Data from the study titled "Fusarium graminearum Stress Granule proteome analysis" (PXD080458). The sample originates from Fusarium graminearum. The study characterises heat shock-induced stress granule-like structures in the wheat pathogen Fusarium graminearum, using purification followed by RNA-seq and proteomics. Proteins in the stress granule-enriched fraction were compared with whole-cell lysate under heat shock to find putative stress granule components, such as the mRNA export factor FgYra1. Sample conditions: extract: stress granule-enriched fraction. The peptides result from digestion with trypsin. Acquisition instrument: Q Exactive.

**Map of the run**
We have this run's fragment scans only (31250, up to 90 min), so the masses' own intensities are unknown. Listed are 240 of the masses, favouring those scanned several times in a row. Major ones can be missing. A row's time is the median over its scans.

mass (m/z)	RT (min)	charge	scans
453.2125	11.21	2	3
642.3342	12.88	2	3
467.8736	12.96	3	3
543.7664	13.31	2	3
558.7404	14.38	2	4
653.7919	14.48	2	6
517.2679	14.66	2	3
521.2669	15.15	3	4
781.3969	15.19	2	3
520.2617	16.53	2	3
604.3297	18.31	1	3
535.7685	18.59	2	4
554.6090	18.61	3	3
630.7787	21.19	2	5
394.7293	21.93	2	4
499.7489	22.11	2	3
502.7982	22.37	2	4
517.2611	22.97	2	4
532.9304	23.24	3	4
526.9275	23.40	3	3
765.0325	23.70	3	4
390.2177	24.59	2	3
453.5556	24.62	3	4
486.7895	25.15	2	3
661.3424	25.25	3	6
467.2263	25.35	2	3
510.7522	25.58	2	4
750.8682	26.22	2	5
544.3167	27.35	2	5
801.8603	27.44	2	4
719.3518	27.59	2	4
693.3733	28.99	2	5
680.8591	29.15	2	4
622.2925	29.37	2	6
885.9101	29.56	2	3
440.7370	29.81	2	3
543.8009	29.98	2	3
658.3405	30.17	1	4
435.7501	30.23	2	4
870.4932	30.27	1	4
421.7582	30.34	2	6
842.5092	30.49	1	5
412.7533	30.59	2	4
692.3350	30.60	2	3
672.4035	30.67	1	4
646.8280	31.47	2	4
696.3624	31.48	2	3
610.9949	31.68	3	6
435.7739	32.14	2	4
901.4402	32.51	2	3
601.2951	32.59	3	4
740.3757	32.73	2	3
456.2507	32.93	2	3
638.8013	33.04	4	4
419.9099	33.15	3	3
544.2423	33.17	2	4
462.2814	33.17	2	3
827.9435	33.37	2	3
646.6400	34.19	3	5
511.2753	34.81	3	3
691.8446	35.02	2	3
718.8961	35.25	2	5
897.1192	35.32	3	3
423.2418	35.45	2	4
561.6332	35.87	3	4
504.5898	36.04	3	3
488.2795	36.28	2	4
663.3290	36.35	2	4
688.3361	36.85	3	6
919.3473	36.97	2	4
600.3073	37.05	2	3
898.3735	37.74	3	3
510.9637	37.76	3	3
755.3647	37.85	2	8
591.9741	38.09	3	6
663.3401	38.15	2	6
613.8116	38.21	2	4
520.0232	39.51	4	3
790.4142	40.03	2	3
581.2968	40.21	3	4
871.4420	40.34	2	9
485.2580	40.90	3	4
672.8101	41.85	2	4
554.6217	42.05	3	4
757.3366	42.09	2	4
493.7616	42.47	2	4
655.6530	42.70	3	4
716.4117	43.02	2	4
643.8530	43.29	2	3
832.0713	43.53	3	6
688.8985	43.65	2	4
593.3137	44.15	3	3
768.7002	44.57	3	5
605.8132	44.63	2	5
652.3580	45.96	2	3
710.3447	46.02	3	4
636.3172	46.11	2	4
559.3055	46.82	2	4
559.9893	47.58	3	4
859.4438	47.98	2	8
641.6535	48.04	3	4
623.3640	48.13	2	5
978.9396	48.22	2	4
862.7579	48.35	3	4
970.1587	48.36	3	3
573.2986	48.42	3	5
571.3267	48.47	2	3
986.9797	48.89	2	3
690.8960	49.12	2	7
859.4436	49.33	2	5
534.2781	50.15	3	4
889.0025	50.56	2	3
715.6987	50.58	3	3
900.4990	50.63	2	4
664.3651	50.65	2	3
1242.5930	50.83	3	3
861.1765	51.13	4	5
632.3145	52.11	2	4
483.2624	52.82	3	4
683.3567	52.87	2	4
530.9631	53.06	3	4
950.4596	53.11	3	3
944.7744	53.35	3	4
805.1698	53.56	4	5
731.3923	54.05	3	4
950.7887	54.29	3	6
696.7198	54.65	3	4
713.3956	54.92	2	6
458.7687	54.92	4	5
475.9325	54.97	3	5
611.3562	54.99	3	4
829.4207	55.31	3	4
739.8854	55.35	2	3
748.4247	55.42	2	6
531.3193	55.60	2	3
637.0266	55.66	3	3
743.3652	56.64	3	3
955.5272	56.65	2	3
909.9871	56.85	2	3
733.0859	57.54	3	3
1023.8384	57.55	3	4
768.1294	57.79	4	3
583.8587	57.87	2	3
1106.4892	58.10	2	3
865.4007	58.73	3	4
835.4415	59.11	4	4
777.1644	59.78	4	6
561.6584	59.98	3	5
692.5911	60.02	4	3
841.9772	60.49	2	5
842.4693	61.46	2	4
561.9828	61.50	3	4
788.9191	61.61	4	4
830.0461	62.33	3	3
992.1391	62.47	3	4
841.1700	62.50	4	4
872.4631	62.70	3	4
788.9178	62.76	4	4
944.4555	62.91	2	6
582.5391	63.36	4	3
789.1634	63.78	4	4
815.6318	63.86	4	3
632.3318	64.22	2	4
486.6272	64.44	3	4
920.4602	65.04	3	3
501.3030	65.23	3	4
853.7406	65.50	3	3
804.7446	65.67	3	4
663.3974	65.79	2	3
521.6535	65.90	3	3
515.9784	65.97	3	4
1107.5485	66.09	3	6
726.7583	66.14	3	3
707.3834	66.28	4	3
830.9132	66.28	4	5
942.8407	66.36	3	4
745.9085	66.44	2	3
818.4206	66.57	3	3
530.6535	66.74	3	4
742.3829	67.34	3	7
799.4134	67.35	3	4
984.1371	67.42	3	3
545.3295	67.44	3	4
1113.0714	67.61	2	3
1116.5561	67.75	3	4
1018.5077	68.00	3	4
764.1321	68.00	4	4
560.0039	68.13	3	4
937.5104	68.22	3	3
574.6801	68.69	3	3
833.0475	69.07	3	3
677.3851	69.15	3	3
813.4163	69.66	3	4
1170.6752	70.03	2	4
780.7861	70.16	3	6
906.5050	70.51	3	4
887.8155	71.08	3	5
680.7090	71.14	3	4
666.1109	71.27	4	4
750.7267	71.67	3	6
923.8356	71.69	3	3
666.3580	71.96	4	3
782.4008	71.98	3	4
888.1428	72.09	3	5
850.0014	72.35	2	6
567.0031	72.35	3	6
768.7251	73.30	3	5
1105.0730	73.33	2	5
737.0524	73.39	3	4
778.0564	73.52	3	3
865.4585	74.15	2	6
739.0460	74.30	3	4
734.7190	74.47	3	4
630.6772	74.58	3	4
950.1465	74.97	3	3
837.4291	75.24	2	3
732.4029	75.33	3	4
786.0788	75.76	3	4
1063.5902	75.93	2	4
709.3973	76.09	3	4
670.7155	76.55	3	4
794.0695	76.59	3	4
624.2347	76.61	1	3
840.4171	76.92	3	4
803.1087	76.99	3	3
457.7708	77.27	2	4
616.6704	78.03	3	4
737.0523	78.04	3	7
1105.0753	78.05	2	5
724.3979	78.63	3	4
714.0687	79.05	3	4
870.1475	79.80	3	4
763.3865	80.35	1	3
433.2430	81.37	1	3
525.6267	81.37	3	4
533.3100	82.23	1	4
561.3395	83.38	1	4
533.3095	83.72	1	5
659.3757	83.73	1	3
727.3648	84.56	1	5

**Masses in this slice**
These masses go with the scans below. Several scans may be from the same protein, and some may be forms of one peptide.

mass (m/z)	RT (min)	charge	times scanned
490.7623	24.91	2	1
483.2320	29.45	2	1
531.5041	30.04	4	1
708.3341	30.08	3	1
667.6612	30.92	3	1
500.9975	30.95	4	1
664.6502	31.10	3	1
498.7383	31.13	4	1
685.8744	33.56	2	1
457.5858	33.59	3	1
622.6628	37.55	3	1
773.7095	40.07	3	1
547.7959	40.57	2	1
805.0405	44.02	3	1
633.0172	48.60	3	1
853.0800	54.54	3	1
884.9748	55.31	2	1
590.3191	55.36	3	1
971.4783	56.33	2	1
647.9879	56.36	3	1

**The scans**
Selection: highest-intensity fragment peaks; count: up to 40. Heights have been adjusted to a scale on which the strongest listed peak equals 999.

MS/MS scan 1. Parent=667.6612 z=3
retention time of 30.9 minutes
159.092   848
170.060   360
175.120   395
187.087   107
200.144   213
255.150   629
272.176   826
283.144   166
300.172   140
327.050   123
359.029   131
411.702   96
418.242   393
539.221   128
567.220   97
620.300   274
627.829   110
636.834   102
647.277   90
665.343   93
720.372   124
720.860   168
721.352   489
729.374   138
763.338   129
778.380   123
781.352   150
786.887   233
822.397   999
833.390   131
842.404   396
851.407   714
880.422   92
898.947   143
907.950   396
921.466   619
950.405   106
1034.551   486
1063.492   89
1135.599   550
Hits: {"WLEDQGHTLVTTSDKDR": "99%"}
Protein: Formate dehydrogenase (FUG_LOCUS356091, A0A2H3FX33, Gibberella zeae)
Peak identities:
175.120  y1+ +R
418.242  y3+ +KD
620.300  y5+ +SD
721.352  y6+ +T
822.397  y7+ +T
411.702  y7++
921.466  y8+ +V
1034.551  y9+ +L
1135.599  y10+ +T
636.834  y11++ +H
665.343  y12++ +G
729.374  y13++ +Q
786.887  y14++ +D
851.407  y15++ +E
907.950  y16++ +L
300.172  b2+ +WL
627.829  y11-H2O++
720.372  y13-H2O++
720.860  y13-NH3++
778.380  y14-NH3++
842.404  y15-H2O++
898.947  y16-H2O++
950.405  b8-NH3+
1063.492  b9-NH3+
272.176  a2+
159.092  Imm-W

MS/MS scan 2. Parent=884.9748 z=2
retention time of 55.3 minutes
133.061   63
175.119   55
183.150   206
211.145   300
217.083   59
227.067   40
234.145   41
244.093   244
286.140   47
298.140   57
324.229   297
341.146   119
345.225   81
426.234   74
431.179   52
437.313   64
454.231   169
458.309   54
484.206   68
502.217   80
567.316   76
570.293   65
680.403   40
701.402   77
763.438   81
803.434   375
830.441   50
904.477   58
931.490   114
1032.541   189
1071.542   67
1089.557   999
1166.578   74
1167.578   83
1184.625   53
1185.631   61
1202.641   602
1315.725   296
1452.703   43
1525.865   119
Hits: {"DQPLLLGTTENELGIR": "99%"}
Protein: Formate dehydrogenase (FUG_LOCUS356091, A0A2H3FX33, Gibberella zeae)
Peak identities:
175.119  y1+ +R
345.225  y3+ +GI
458.309  y4+ +L
701.402  y6+ +NE
830.441  y7+ +E
931.490  y8+ +T
1032.541  y9+ +T
1089.557  y10+ +G
1202.641  y11+ +L
1315.725  y12+ +L
1525.865  y14+ +PL
763.438  y14++
244.093  b2+ +DQ
341.146  b3+ +P
454.231  b4+ +L
567.316  b5+ +L
680.403  b6+ +L
1071.542  y10-H2O+
1184.625  y11-H2O+
227.067  b2-NH3+
426.234  a4+
183.150  internal PL-CO
211.145  internal PL
324.229  internal PLL
437.313  internal PLLL
1185.631  y11-H2O+ M+1
Another precursor seems to contribute: DTVDAVDFTPPDFISK, charge 2, m/z 883.93; its peaks: b2+ 217.083, y2+ 234.145, b4+ 431.179, b5+ 502.217, y7+ 803.434, y8+ 904.477, y10+ 1166.578

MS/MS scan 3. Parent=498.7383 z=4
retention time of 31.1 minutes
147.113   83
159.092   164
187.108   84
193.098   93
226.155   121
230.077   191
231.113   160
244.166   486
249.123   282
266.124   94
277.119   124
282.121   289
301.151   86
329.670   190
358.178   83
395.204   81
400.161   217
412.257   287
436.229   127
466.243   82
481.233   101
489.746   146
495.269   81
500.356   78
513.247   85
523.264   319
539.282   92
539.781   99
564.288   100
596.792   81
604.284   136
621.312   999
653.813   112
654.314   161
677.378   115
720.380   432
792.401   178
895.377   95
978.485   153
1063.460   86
Hits: {"SGHLAGYGGDVWDHQPAPK": "99%"}
Protein: Formate dehydrogenase (FUG_LOCUS356091, A0A2H3FX33, Gibberella zeae)
Peak identities:
147.113  y1+ +K
244.166  y2+ +P
412.257  y4+ +PA
677.378  y6+ +HQ
792.401  y7+ +D
978.485  y8+ +W
489.746  y8++
539.282  y9++ +V
596.792  y10++ +D
653.813  y12++ +GG
282.121  b3+ +SGH
395.204  b4+ +L
466.243  b5+ +A
523.264  b6+ +G
226.155  y2-H2O+
481.233  y8-NH3++
495.269  a6+
230.077  internal GGD
159.092  Imm-W
539.781  y9++ M+1
654.314  y12++ M+1

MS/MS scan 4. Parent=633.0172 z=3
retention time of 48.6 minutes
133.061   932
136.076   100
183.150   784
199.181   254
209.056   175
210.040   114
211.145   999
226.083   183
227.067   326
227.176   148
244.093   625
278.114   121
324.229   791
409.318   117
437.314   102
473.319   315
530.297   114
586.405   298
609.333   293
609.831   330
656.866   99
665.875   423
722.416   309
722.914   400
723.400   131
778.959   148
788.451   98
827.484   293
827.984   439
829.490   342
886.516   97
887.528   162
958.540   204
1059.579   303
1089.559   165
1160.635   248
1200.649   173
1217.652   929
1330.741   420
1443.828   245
Compared with scan 2, this peptide measures about 128.09 Da heavier. Shared peaks include that scan's b2+. Moved by the same mass: that scan's y3+ to 473.319 (y4+ here), y4+ to 586.405 (y5+ here), y6+ to 829.490 (y7+ here), y7+ to 958.540 (y8+ here), y8+ to 1059.579 (y9+ here).
Hits: {"DQPLLLGTTENELGIRK": "99%"}
Protein: Formate dehydrogenase (FUG_LOCUS356091, A0A2H3FX33, Gibberella zeae)
Peak identities:
473.319  y4+
586.405  y5+ +L
829.490  y7+ +NE
958.540  y8+ +E
1059.579  y9+ +T
530.297  y9++
1160.635  y10+ +T
1217.652  y11+ +G
609.333  y11++
1330.741  y12+ +L
665.875  y12++
1443.828  y13+ +L
722.416  y13++
778.959  y14++ +L
827.484  y15++ +P
244.093  b2+ +DQ
656.866  y12-H2O++
226.083  b2-H2O+
227.067  b2-NH3+
183.150  internal PL-CO
199.181  internal LL-CO
211.145  internal PL
227.176  internal LL
324.229  internal PLL
437.314  internal PLLL
609.831  y11++ M+1
722.914  y13++ M+1
827.984  y15++ M+1

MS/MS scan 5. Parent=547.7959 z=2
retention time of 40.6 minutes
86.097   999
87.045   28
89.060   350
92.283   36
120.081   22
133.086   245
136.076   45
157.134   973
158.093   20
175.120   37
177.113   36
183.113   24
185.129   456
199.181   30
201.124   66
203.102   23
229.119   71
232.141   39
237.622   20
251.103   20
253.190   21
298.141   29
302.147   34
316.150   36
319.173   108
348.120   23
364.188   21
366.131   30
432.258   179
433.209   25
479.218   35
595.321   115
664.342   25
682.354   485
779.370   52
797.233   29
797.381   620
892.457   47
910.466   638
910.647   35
Hits: {"AIIDSYLSGR": "99%"}
Protein: Formate dehydrogenase (FUG_LOCUS356091, A0A2H3FX33, Gibberella zeae)
Peak identities:
175.120  y1+ +R
232.141  y2+ +G
319.173  y3+ +S
432.258  y4+ +L
595.321  y5+ +Y
682.354  y6+ +S
797.381  y7+ +D
910.466  y8+ +I
185.129  b2+ +AI
158.093  y1-NH3+
302.147  y3-NH3+
664.342  y6-H2O+
779.370  y7-H2O+
892.457  y8-H2O+
157.134  a2+
183.113  internal LS-H2O
201.124  internal LS
229.119  internal ID
251.103  internal SY
298.141  internal IDS-H2O
316.150  internal IDS
348.120  internal DSY-H2O
364.188  internal SYL
366.131  internal DSY
479.218  internal IDSY
86.097  Imm-L/I
136.076  Imm-Y

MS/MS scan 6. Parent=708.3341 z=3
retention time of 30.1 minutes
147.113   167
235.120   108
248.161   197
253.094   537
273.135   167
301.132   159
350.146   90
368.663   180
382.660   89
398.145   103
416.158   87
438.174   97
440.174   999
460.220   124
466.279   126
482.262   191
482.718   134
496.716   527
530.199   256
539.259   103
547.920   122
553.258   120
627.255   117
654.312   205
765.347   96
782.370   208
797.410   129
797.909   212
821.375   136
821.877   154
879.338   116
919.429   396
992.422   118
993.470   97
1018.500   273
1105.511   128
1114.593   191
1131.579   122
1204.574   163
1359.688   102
Hits: {"HDYNPHDLIVHQGDYATK": "99%"}
Protein: Formate dehydrogenase (FUG_LOCUS356091, A0A2H3FX33, Gibberella zeae)
Peak identities:
147.113  y1+ +K
248.161  y2+ +T
482.262  y4+ +YA
654.312  y6+ +GD
782.370  y7+ +Q
919.429  y8+ +H
460.220  y8++
1018.500  y9+ +V
1131.579  y10+ +I
1359.688  y12+ +DL
797.410  y14++ +PH
993.470  y17++ +DYN
253.094  b2+ +HD
416.158  b3+ +Y
530.199  b4+ +N
627.255  b5+ +P
382.660  b6++ +H
879.338  b7+ +D
440.174  b7++
992.422  b8+ +L
496.716  b8++
1105.511  b9+ +I
553.258  b9++
1204.574  b10+ +V
821.375  b14++
765.347  y7-NH3+
398.145  b3-H2O+
235.120  internal PH
350.146  internal PHD
438.174  internal HQGD
797.909  y14++ M+1
821.877  b14++ M+1

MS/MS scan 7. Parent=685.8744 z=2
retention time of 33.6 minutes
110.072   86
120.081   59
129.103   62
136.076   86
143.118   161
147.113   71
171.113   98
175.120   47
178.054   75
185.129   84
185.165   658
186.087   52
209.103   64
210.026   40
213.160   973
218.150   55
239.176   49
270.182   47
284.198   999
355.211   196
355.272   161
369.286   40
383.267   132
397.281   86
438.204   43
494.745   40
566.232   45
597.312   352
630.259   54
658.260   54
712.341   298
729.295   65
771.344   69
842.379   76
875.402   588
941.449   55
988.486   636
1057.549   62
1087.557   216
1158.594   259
Hits: {"VLAVLYDGGQHAK": "99%"}
Protein: Formate dehydrogenase (FUG_LOCUS356091, A0A2H3FX33, Gibberella zeae)
Peak identities:
147.113  y1+ +K
218.150  y2+ +A
355.211  y3+ +H
597.312  y6+ +GGQ
712.341  y7+ +D
875.402  y8+ +Y
438.204  y8++
988.486  y9+ +L
494.745  y9++
1087.557  y10+ +V
1158.594  y11+ +A
213.160  b2+ +VL
284.198  b3+ +A
383.267  b4+ +V
129.103  y1-H2O+
185.165  a2+
355.272  a4+
143.118  internal AV-CO
171.113  internal AV
185.129  internal LA
186.087  internal GQ
209.103  internal HA
397.281  internal LAVL
110.072  Imm-H
136.076  Imm-Y

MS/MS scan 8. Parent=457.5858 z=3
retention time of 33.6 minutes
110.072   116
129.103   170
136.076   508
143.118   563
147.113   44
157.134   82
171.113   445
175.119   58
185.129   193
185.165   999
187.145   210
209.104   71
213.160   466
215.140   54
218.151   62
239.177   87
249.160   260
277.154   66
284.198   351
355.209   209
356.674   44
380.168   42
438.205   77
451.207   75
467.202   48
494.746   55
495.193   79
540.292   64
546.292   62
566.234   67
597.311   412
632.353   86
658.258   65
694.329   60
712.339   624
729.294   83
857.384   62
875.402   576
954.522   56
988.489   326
Same neutral mass as scan 7, in a different charge state and at about the same time. Recurring here: that scan's y2+, y3+, y6+, y7+, y8+, y8++, y9+ and y9++.
Hits: {"VLAVLYDGGQHAK": "99%"}
Protein: Formate dehydrogenase (FUG_LOCUS356091, A0A2H3FX33, Gibberella zeae)
Peak identities:
147.113  y1+ +K
218.151  y2+ +A
355.209  y3+ +H
540.292  y5+ +GQ
597.311  y6+ +G
712.339  y7+ +D
356.674  y7++
875.402  y8+ +Y
438.205  y8++
988.489  y9+ +L
494.746  y9++
213.160  b2+ +VL
284.198  b3+ +A
129.103  y1-H2O+
694.329  y7-H2O+
185.165  a2+
143.118  internal AV-CO
157.134  internal LA-CO
171.113  internal AV
185.129  internal LA
209.104  internal HA
249.160  internal LY-CO
277.154  internal LY
380.168  internal GGQH
110.072  Imm-H
136.076  Imm-Y

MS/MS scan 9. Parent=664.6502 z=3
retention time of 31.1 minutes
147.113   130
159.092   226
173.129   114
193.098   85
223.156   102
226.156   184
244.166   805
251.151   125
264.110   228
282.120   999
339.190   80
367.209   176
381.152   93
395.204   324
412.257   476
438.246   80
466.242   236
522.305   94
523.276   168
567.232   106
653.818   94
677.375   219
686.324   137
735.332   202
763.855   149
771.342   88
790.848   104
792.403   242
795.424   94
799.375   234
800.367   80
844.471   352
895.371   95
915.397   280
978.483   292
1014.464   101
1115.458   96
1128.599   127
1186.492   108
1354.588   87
Same neutral mass as scan 3, at another charge and at about the same time. Recurring here: that scan's b5+, y1+, y2+, y4+, y6+, y7+, y8+ and y12++.
Hits: {"SGHLAGYGGDVWDHQPAPK": "99%"}
Protein: Formate dehydrogenase (FUG_LOCUS356091, A0A2H3FX33, Gibberella zeae)
Peak identities:
147.113  y1+ +K
244.166  y2+ +P
412.257  y4+ +PA
677.375  y6+ +HQ
339.190  y6++
792.403  y7+ +D
978.483  y8+ +W
653.818  y12++
763.855  y14++ +GY
799.375  y15++ +A
282.120  b3+ +SGH
395.204  b4+ +L
466.242  b5+ +A
686.324  b7+ +GY
800.367  b9+ +GG
915.397  b10+ +D
1014.464  b11+ +V
790.848  b15++
226.156  y2-H2O+
264.110  b3-H2O+
367.209  a4+
438.246  a5+
223.156  internal HL-CO
251.151  internal HL
381.152  internal DHQ
567.232  internal WDHQ
159.092  Imm-W

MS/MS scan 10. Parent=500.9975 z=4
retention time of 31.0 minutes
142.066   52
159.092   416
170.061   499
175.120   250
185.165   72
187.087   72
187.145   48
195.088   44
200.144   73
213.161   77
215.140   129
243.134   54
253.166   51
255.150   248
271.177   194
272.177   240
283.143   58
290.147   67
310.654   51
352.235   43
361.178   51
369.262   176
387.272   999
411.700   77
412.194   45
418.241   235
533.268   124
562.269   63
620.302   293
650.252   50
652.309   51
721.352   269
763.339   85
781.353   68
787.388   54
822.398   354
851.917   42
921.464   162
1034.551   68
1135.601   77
The same neutral mass as scan 1, at another charge and at about the same time. Shared peaks include scan 1's y3+, y5+, y6+, y7+, y7++, y8+, y9+ and y10+.
Hits: {"WLEDQGHTLVTTSDKDR": "99%"}
Protein: Formate dehydrogenase (FUG_LOCUS356091, A0A2H3FX33, Gibberella zeae)
Peak identities:
175.120  y1+ +R
290.147  y2+ +D
418.241  y3+ +K
533.268  y4+ +D
620.302  y5+ +S
310.654  y5++
721.352  y6+ +T
361.178  y6++
822.398  y7+ +T
411.700  y7++
921.464  y8+ +V
1034.551  y9+ +L
1135.601  y10+ +T
272.177  a2+
185.165  internal LV-CO
187.145  internal TL-CO
195.088  internal GH
213.161  internal LV
215.140  internal TL
243.134  internal LE
159.092  Imm-W

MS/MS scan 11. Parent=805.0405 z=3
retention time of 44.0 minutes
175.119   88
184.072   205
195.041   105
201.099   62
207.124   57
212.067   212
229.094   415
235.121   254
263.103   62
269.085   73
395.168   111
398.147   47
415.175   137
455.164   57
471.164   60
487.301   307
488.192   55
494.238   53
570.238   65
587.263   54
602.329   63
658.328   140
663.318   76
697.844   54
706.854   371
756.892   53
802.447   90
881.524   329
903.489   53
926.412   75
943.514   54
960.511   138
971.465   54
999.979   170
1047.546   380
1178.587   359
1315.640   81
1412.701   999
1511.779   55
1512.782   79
Hits: {"NNWGGGNAMVPHMSGTSLDAQIR": "99%"}
Protein: Formate dehydrogenase (FUG_LOCUS356091, A0A2H3FX33, Gibberella zeae)
Peak identities:
175.119  y1+ +R
487.301  y4+ +AQI
602.329  y5+ +D
802.447  y7+ +SL
903.489  y8+ +T
960.511  y9+ +G
1047.546  y10+ +S
1178.587  y11+ +M
1315.640  y12+ +H
658.328  y12++
1412.701  y13+ +P
706.854  y13++
1511.779  y14+ +V
971.465  y19++
999.979  y20++ +G
229.094  b2+ +NN
415.175  b3+ +W
697.844  y13-H2O++
212.067  b2-NH3+
398.147  b3-NH3+
455.164  b4-NH3+
201.099  a2+
207.124  internal PH-CO
235.121  internal PH
1512.782  y14+ M+1

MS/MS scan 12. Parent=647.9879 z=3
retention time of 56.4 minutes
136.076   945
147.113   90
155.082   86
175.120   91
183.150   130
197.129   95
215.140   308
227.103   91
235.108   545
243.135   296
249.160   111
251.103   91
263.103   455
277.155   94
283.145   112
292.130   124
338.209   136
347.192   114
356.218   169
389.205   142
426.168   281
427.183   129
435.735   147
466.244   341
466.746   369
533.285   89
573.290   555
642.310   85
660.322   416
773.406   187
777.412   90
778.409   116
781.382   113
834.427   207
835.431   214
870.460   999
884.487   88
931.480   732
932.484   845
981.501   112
Hits: {"ELLYFDYQPLSPEAEK": "99%"}
Protein: Formate dehydrogenase (FUG_LOCUS356091, A0A2H3FX33, Gibberella zeae)
Peak identities:
147.113  y1+ +K
347.192  y3+ +AE
573.290  y5+ +PE
660.322  y6+ +S
773.406  y7+ +L
870.460  y8+ +P
435.735  y8++
243.135  b2+ +EL
356.218  b3+ +L
781.382  b6+ +YFD
338.209  b3-H2O+
215.140  a2+
642.310  prec-NH3+++
227.103  internal PE
235.108  internal FD-CO
249.160  internal LY-CO
263.103  internal FD
277.155  internal LY
292.130  internal YQ
426.168  internal YFD
427.183  internal PEAE
136.076  Imm-Y

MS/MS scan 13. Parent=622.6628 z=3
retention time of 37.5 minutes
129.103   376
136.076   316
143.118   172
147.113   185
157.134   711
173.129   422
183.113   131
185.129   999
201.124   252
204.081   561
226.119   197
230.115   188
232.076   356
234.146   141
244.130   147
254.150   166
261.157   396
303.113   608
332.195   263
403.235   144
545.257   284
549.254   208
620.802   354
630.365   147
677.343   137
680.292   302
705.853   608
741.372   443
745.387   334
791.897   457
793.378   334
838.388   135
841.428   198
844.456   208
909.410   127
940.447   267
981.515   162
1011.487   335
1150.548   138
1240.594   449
Hits: {"LAVTAGIGSDHVDLNAANK": "99%"}
Protein: Formate dehydrogenase (FUG_LOCUS356091, A0A2H3FX33, Gibberella zeae)
Peak identities:
147.113  y1+ +K
261.157  y2+ +N
332.195  y3+ +A
403.235  y4+ +A
630.365  y6+ +LN
745.387  y7+ +D
844.456  y8+ +V
981.515  y9+ +H
1240.594  y12+ +GSD
620.802  y12++
677.343  y13++ +I
705.853  y14++ +G
741.372  y15++ +A
791.897  y16++ +T
841.428  y17++ +V
185.129  b2+ +LA
129.103  y1-H2O+
244.130  y2-NH3+
157.134  a2+
173.129  internal VT-CO
183.113  internal VT-H2O
201.124  internal VT
230.115  internal TAG
Another precursor seems to contribute: C(cam)AAFLMADESK, charge 2, m/z 621.78; its peaks: b2+ 232.076, y2+ 234.146, b3+ 303.113, y5+ 549.254, y6+ 680.292, y7+ 793.378, y8+ 940.447, y9+ 1011.487

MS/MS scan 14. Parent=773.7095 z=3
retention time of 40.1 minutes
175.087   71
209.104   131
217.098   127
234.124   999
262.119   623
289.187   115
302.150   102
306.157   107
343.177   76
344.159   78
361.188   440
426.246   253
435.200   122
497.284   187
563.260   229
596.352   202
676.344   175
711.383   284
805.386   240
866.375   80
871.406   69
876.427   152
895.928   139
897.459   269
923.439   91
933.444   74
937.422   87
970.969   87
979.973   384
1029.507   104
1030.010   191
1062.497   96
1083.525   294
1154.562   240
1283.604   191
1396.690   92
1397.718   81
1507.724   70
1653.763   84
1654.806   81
Hits: {"NFVPAHEQIEAGEWDVAHAAK": "99%"}
Protein: Formate dehydrogenase (FUG_LOCUS356091, A0A2H3FX33, Gibberella zeae)
Peak identities:
289.187  y3+ +AAK
426.246  y4+ +H
497.284  y5+ +A
596.352  y6+ +V
711.383  y7+ +D
897.459  y8+ +W
1083.525  y10+ +GE
1154.562  y11+ +A
1283.604  y12+ +E
1396.690  y13+ +I
895.928  y16++ +HEQ
979.973  y18++ +PA
1029.507  y19++ +V
262.119  b2+ +NF
361.188  b3+ +V
923.439  b8+
1507.724  y14-NH3+
970.969  y18-H2O++
343.177  b3-H2O+
344.159  b3-NH3+
234.124  a2+
209.104  internal AH
306.157  internal PAH
435.200  internal PAHE
563.260  internal PAHEQ
676.344  internal PAHEQI
1030.010  y19++ M+1

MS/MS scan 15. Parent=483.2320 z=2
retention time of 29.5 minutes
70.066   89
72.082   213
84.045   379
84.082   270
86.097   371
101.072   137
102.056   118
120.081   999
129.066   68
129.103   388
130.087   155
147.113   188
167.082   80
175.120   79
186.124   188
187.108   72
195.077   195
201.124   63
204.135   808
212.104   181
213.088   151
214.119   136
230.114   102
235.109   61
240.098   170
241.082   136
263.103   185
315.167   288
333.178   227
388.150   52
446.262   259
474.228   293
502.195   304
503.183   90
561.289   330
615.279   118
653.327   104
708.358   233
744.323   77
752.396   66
Hits: {"QEFDLEGK": "99%"}
Protein: Formate dehydrogenase (FUG_LOCUS356091, A0A2H3FX33, Gibberella zeae)
Peak identities:
147.113  y1+ +K
204.135  y2+ +G
333.178  y3+ +E
446.262  y4+ +L
561.289  y5+ +D
708.358  y6+ +F
129.103  y1-H2O+
130.087  y1-NH3+
186.124  y2-H2O+
187.108  y2-NH3+
315.167  y3-H2O+
240.098  b2-H2O+
241.082  b2-NH3+
388.150  b3-NH3+
502.195  b4-H2O+
503.183  b4-NH3+
615.279  b5-H2O+
744.323  b6-H2O+
101.072  a1+
230.114  a2+
474.228  prec-H2O++
235.109  internal FD-CO
263.103  internal FD
84.045  Imm-E-H2O
84.082  Imm-K-NH3
86.097  Imm-L/I
102.056  Imm-E
120.081  Imm-F

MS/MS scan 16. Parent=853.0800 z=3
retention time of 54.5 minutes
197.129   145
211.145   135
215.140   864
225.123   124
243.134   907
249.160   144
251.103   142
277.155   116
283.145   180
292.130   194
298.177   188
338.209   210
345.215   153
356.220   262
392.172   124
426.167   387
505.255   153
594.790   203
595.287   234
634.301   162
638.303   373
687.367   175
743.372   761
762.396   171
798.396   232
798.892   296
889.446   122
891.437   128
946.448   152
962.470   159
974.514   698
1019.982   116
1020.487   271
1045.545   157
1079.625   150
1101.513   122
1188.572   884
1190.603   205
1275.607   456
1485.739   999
Compared with scan 12, this peptide measures about 615.28 Da heavier. Shared peaks include scan 12's b2+ and b3+. Moved by the same mass: scan 12's y1+ to 762.396 (y6+ here), y3+ to 962.470 (y8+ here), y5+ to 1188.572 (y10+ here), y6+ to 1275.607 (y11+ here), y8+ to 1485.739 (y13+ here).
Hits: {"ELLYFDYQPLSPEAEKEIGC(cam)R": "99%"}
Protein: Formate dehydrogenase (FUG_LOCUS356091, A0A2H3FX33, Gibberella zeae)
Peak identities:
392.172  y3+ +GC(cam)R
505.255  y4+ +I
634.301  y5+ +E
762.396  y6+ +K
891.437  y7+ +E
962.470  y8+ +A
1188.572  y10+ +PE
594.790  y10++
1275.607  y11+ +S
638.303  y11++
1485.739  y13+ +PL
743.372  y13++
946.448  y16++ +DYQ
1019.982  y17++ +F
1101.513  y18++ +Y
243.134  b2+ +EL
356.220  b3+ +L
798.396  y14-H2O++
798.892  y14-NH3++
225.123  b2-H2O+
338.209  b3-H2O+
215.140  a2+
211.145  internal PL
249.160  internal LY-CO
277.155  internal LY
292.130  internal YQ
298.177  internal PLS
426.167  internal YFD
595.287  y10++ M+1
1020.487  y17++ M+1

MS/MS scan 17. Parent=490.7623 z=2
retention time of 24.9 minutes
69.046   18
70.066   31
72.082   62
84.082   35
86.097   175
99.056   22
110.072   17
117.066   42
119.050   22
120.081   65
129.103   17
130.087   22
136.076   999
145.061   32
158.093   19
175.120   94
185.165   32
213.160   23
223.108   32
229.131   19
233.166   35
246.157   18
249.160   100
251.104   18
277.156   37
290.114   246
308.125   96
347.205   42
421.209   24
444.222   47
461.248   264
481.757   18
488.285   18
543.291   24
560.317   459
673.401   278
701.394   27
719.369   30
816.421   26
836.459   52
Hits: {"GSYLVNTAR": "99%"}
Protein: Formate dehydrogenase (FUG_LOCUS356091, A0A2H3FX33, Gibberella zeae)
Peak identities:
175.120  y1+ +R
246.157  y2+ +A
347.205  y3+ +T
461.248  y4+ +N
560.317  y5+ +V
673.401  y6+ +L
836.459  y7+ +Y
145.061  b2+ +GS
308.125  b3+ +Y
421.209  b4+ +L
158.093  y1-NH3+
229.131  y2-NH3+
444.222  y4-NH3+
543.291  y5-NH3+
290.114  b3-H2O+
117.066  a2+
481.757  prec-H2O++
185.165  internal LV-CO
213.160  internal LV
223.108  internal SY-CO
249.160  internal YL-CO
251.104  internal SY
277.156  internal YL
72.082  Imm-V
86.097  Imm-L/I
136.076  Imm-Y

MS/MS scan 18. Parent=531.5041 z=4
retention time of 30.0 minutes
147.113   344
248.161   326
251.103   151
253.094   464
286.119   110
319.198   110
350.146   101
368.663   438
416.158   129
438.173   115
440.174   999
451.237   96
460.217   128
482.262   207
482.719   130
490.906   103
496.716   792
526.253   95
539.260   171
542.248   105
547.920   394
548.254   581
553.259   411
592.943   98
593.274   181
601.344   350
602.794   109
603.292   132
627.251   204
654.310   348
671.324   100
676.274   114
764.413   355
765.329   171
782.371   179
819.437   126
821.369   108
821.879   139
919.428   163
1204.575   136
Same neutral mass as scan 6, in a different charge state and at about the same time. Shared peaks include scan 6's b14++, y1+, y2+, y4+, y6+, y7+, y8+ and y8++.
Hits: {"HDYNPHDLIVHQGDYATK": "99%"}
Protein: Formate dehydrogenase (FUG_LOCUS356091, A0A2H3FX33, Gibberella zeae)
Peak identities:
147.113  y1+ +K
248.161  y2+ +T
319.198  y3+ +A
482.262  y4+ +Y
654.310  y6+ +GD
782.371  y7+ +Q
919.428  y8+ +H
460.217  y8++
253.094  b2+ +HD
416.158  b3+ +Y
627.251  b5+ +NP
440.174  b7++ +HD
496.716  b8++ +L
553.259  b9++ +I
1204.575  b10+ +V
602.794  b10++
671.324  b11++ +H
821.369  b14++ +QGD
547.920  b14+++
350.146  internal PHD
438.173  internal HQGD
548.254  b14+++ M+1
603.292  b10++ M+1

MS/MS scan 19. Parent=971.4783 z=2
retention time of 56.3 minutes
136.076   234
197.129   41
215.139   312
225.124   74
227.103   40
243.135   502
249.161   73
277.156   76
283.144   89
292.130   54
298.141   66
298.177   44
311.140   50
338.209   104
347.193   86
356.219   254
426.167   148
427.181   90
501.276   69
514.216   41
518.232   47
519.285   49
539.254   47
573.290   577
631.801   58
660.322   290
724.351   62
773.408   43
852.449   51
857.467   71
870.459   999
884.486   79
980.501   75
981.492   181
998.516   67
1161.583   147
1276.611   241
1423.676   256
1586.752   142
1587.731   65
The same neutral mass as scan 12, in a different charge state and at about the same time. Shared peaks include that scan's b2+, b3+, y3+, y5+, y6+, y7+ and y8+.
Hits: {"ELLYFDYQPLSPEAEK": "99%"}
Protein: Formate dehydrogenase (FUG_LOCUS356091, A0A2H3FX33, Gibberella zeae)
Peak identities:
347.193  y3+ +AEK
573.290  y5+ +PE
660.322  y6+ +S
773.408  y7+ +L
870.459  y8+ +P
998.516  y9+ +Q
1161.583  y10+ +Y
1276.611  y11+ +D
1423.676  y12+ +F
1586.752  y13+ +Y
243.135  b2+ +EL
356.219  b3+ +L
519.285  b4+ +Y
852.449  y8-H2O+
980.501  y9-H2O+
981.492  y9-NH3+
225.124  b2-H2O+
338.209  b3-H2O+
501.276  b4-H2O+
215.139  a2+
227.103  internal PE
249.161  internal LY-CO
277.156  internal LY
283.144  internal YF-CO
292.130  internal YQ
298.141  internal PEA
298.177  internal PLS
311.140  internal YF
426.167  internal YFD
427.181  internal PEAE
539.254  internal LYFD
136.076  Imm-Y

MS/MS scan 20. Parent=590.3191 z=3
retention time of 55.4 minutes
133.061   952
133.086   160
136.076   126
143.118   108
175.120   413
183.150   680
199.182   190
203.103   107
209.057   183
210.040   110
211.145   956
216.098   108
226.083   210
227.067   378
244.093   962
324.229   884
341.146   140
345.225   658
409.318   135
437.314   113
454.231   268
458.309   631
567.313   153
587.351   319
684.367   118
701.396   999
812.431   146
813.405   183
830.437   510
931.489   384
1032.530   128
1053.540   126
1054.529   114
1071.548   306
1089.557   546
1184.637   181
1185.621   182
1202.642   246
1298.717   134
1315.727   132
Same neutral mass as scan 2, at another charge and at about the same time. Shared peaks include scan 2's y4+, y6+, y7+, y8+, y9+, y10+, y11+ and y12+.
Hits: {"DQPLLLGTTENELGIR": "99%"}
Protein: Formate dehydrogenase (FUG_LOCUS356091, A0A2H3FX33, Gibberella zeae)
Peak identities:
175.120  y1+ +R
345.225  y3+ +GI
458.309  y4+ +L
587.351  y5+ +E
701.396  y6+ +N
830.437  y7+ +E
931.489  y8+ +T
1032.530  y9+ +T
1089.557  y10+ +G
1202.642  y11+ +L
1315.727  y12+ +L
244.093  b2+ +DQ
341.146  b3+ +P
454.231  b4+ +L
567.313  b5+ +L
684.367  y6-NH3+
812.431  y7-H2O+
813.405  y7-NH3+
1071.548  y10-H2O+
1184.637  y11-H2O+
1185.621  y11-NH3+
226.083  b2-H2O+
227.067  b2-NH3+
216.098  a2+
183.150  internal PL-CO
203.103  internal TT
211.145  internal PL
324.229  internal PLL
437.314  internal PLLL

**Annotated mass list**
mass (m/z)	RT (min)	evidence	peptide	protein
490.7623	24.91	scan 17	GSYLVNTAR	Formate dehydrogenase (A0A2H3FX33)
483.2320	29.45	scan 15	QEFDLEGK	Formate dehydrogenase (A0A2H3FX33)
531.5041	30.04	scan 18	HDYNPHDLIVHQGDYATK	Formate dehydrogenase (A0A2H3FX33)
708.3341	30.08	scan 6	HDYNPHDLIVHQGDYATK	Formate dehydrogenase (A0A2H3FX33)
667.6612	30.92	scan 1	WLEDQGHTLVTTSDKDR	Formate dehydrogenase (A0A2H3FX33)
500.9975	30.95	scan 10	WLEDQGHTLVTTSDKDR	Formate dehydrogenase (A0A2H3FX33)
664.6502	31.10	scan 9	SGHLAGYGGDVWDHQPAPK	Formate dehydrogenase (A0A2H3FX33)
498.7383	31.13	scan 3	SGHLAGYGGDVWDHQPAPK	Formate dehydrogenase (A0A2H3FX33)
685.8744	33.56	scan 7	VLAVLYDGGQHAK	Formate dehydrogenase (A0A2H3FX33)
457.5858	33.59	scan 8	VLAVLYDGGQHAK	Formate dehydrogenase (A0A2H3FX33)
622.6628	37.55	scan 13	LAVTAGIGSDHVDLNAANK	Formate dehydrogenase (A0A2H3FX33)
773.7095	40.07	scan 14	NFVPAHEQIEAGEWDVAHAAK	Formate dehydrogenase (A0A2H3FX33)
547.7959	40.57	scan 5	AIIDSYLSGR	Formate dehydrogenase (A0A2H3FX33)
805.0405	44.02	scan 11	NNWGGGNAMVPHMSGTSLDAQIR	Formate dehydrogenase (A0A2H3FX33)
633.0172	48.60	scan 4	DQPLLLGTTENELGIRK	Formate dehydrogenase (A0A2H3FX33)
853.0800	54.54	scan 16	ELLYFDYQPLSPEAEKEIGC(cam)R	Formate dehydrogenase (A0A2H3FX33)
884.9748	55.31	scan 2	DQPLLLGTTENELGIR	Formate dehydrogenase (A0A2H3FX33)
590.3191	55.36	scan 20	DQPLLLGTTENELGIR	Formate dehydrogenase (A0A2H3FX33)
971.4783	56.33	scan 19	ELLYFDYQPLSPEAEK	Formate dehydrogenase (A0A2H3FX33)
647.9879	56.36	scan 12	ELLYFDYQPLSPEAEK	Formate dehydrogenase (A0A2H3FX33)

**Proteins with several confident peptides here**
- Scans 1, 2, 3, 4, 5, 6, 7, 8, 9, 10, 11, 12, 13, 14, 15, 16, 17, 18, 19 and 20: 14 peptides of Formate dehydrogenase (FUG_LOCUS356091, A0A2H3FX33, Gibberella zeae). These scans cover residues 4-50, 88-106, 138-166, 191-211, 251-259, 274-292, 301-323 and 330-357 of its 365 residues.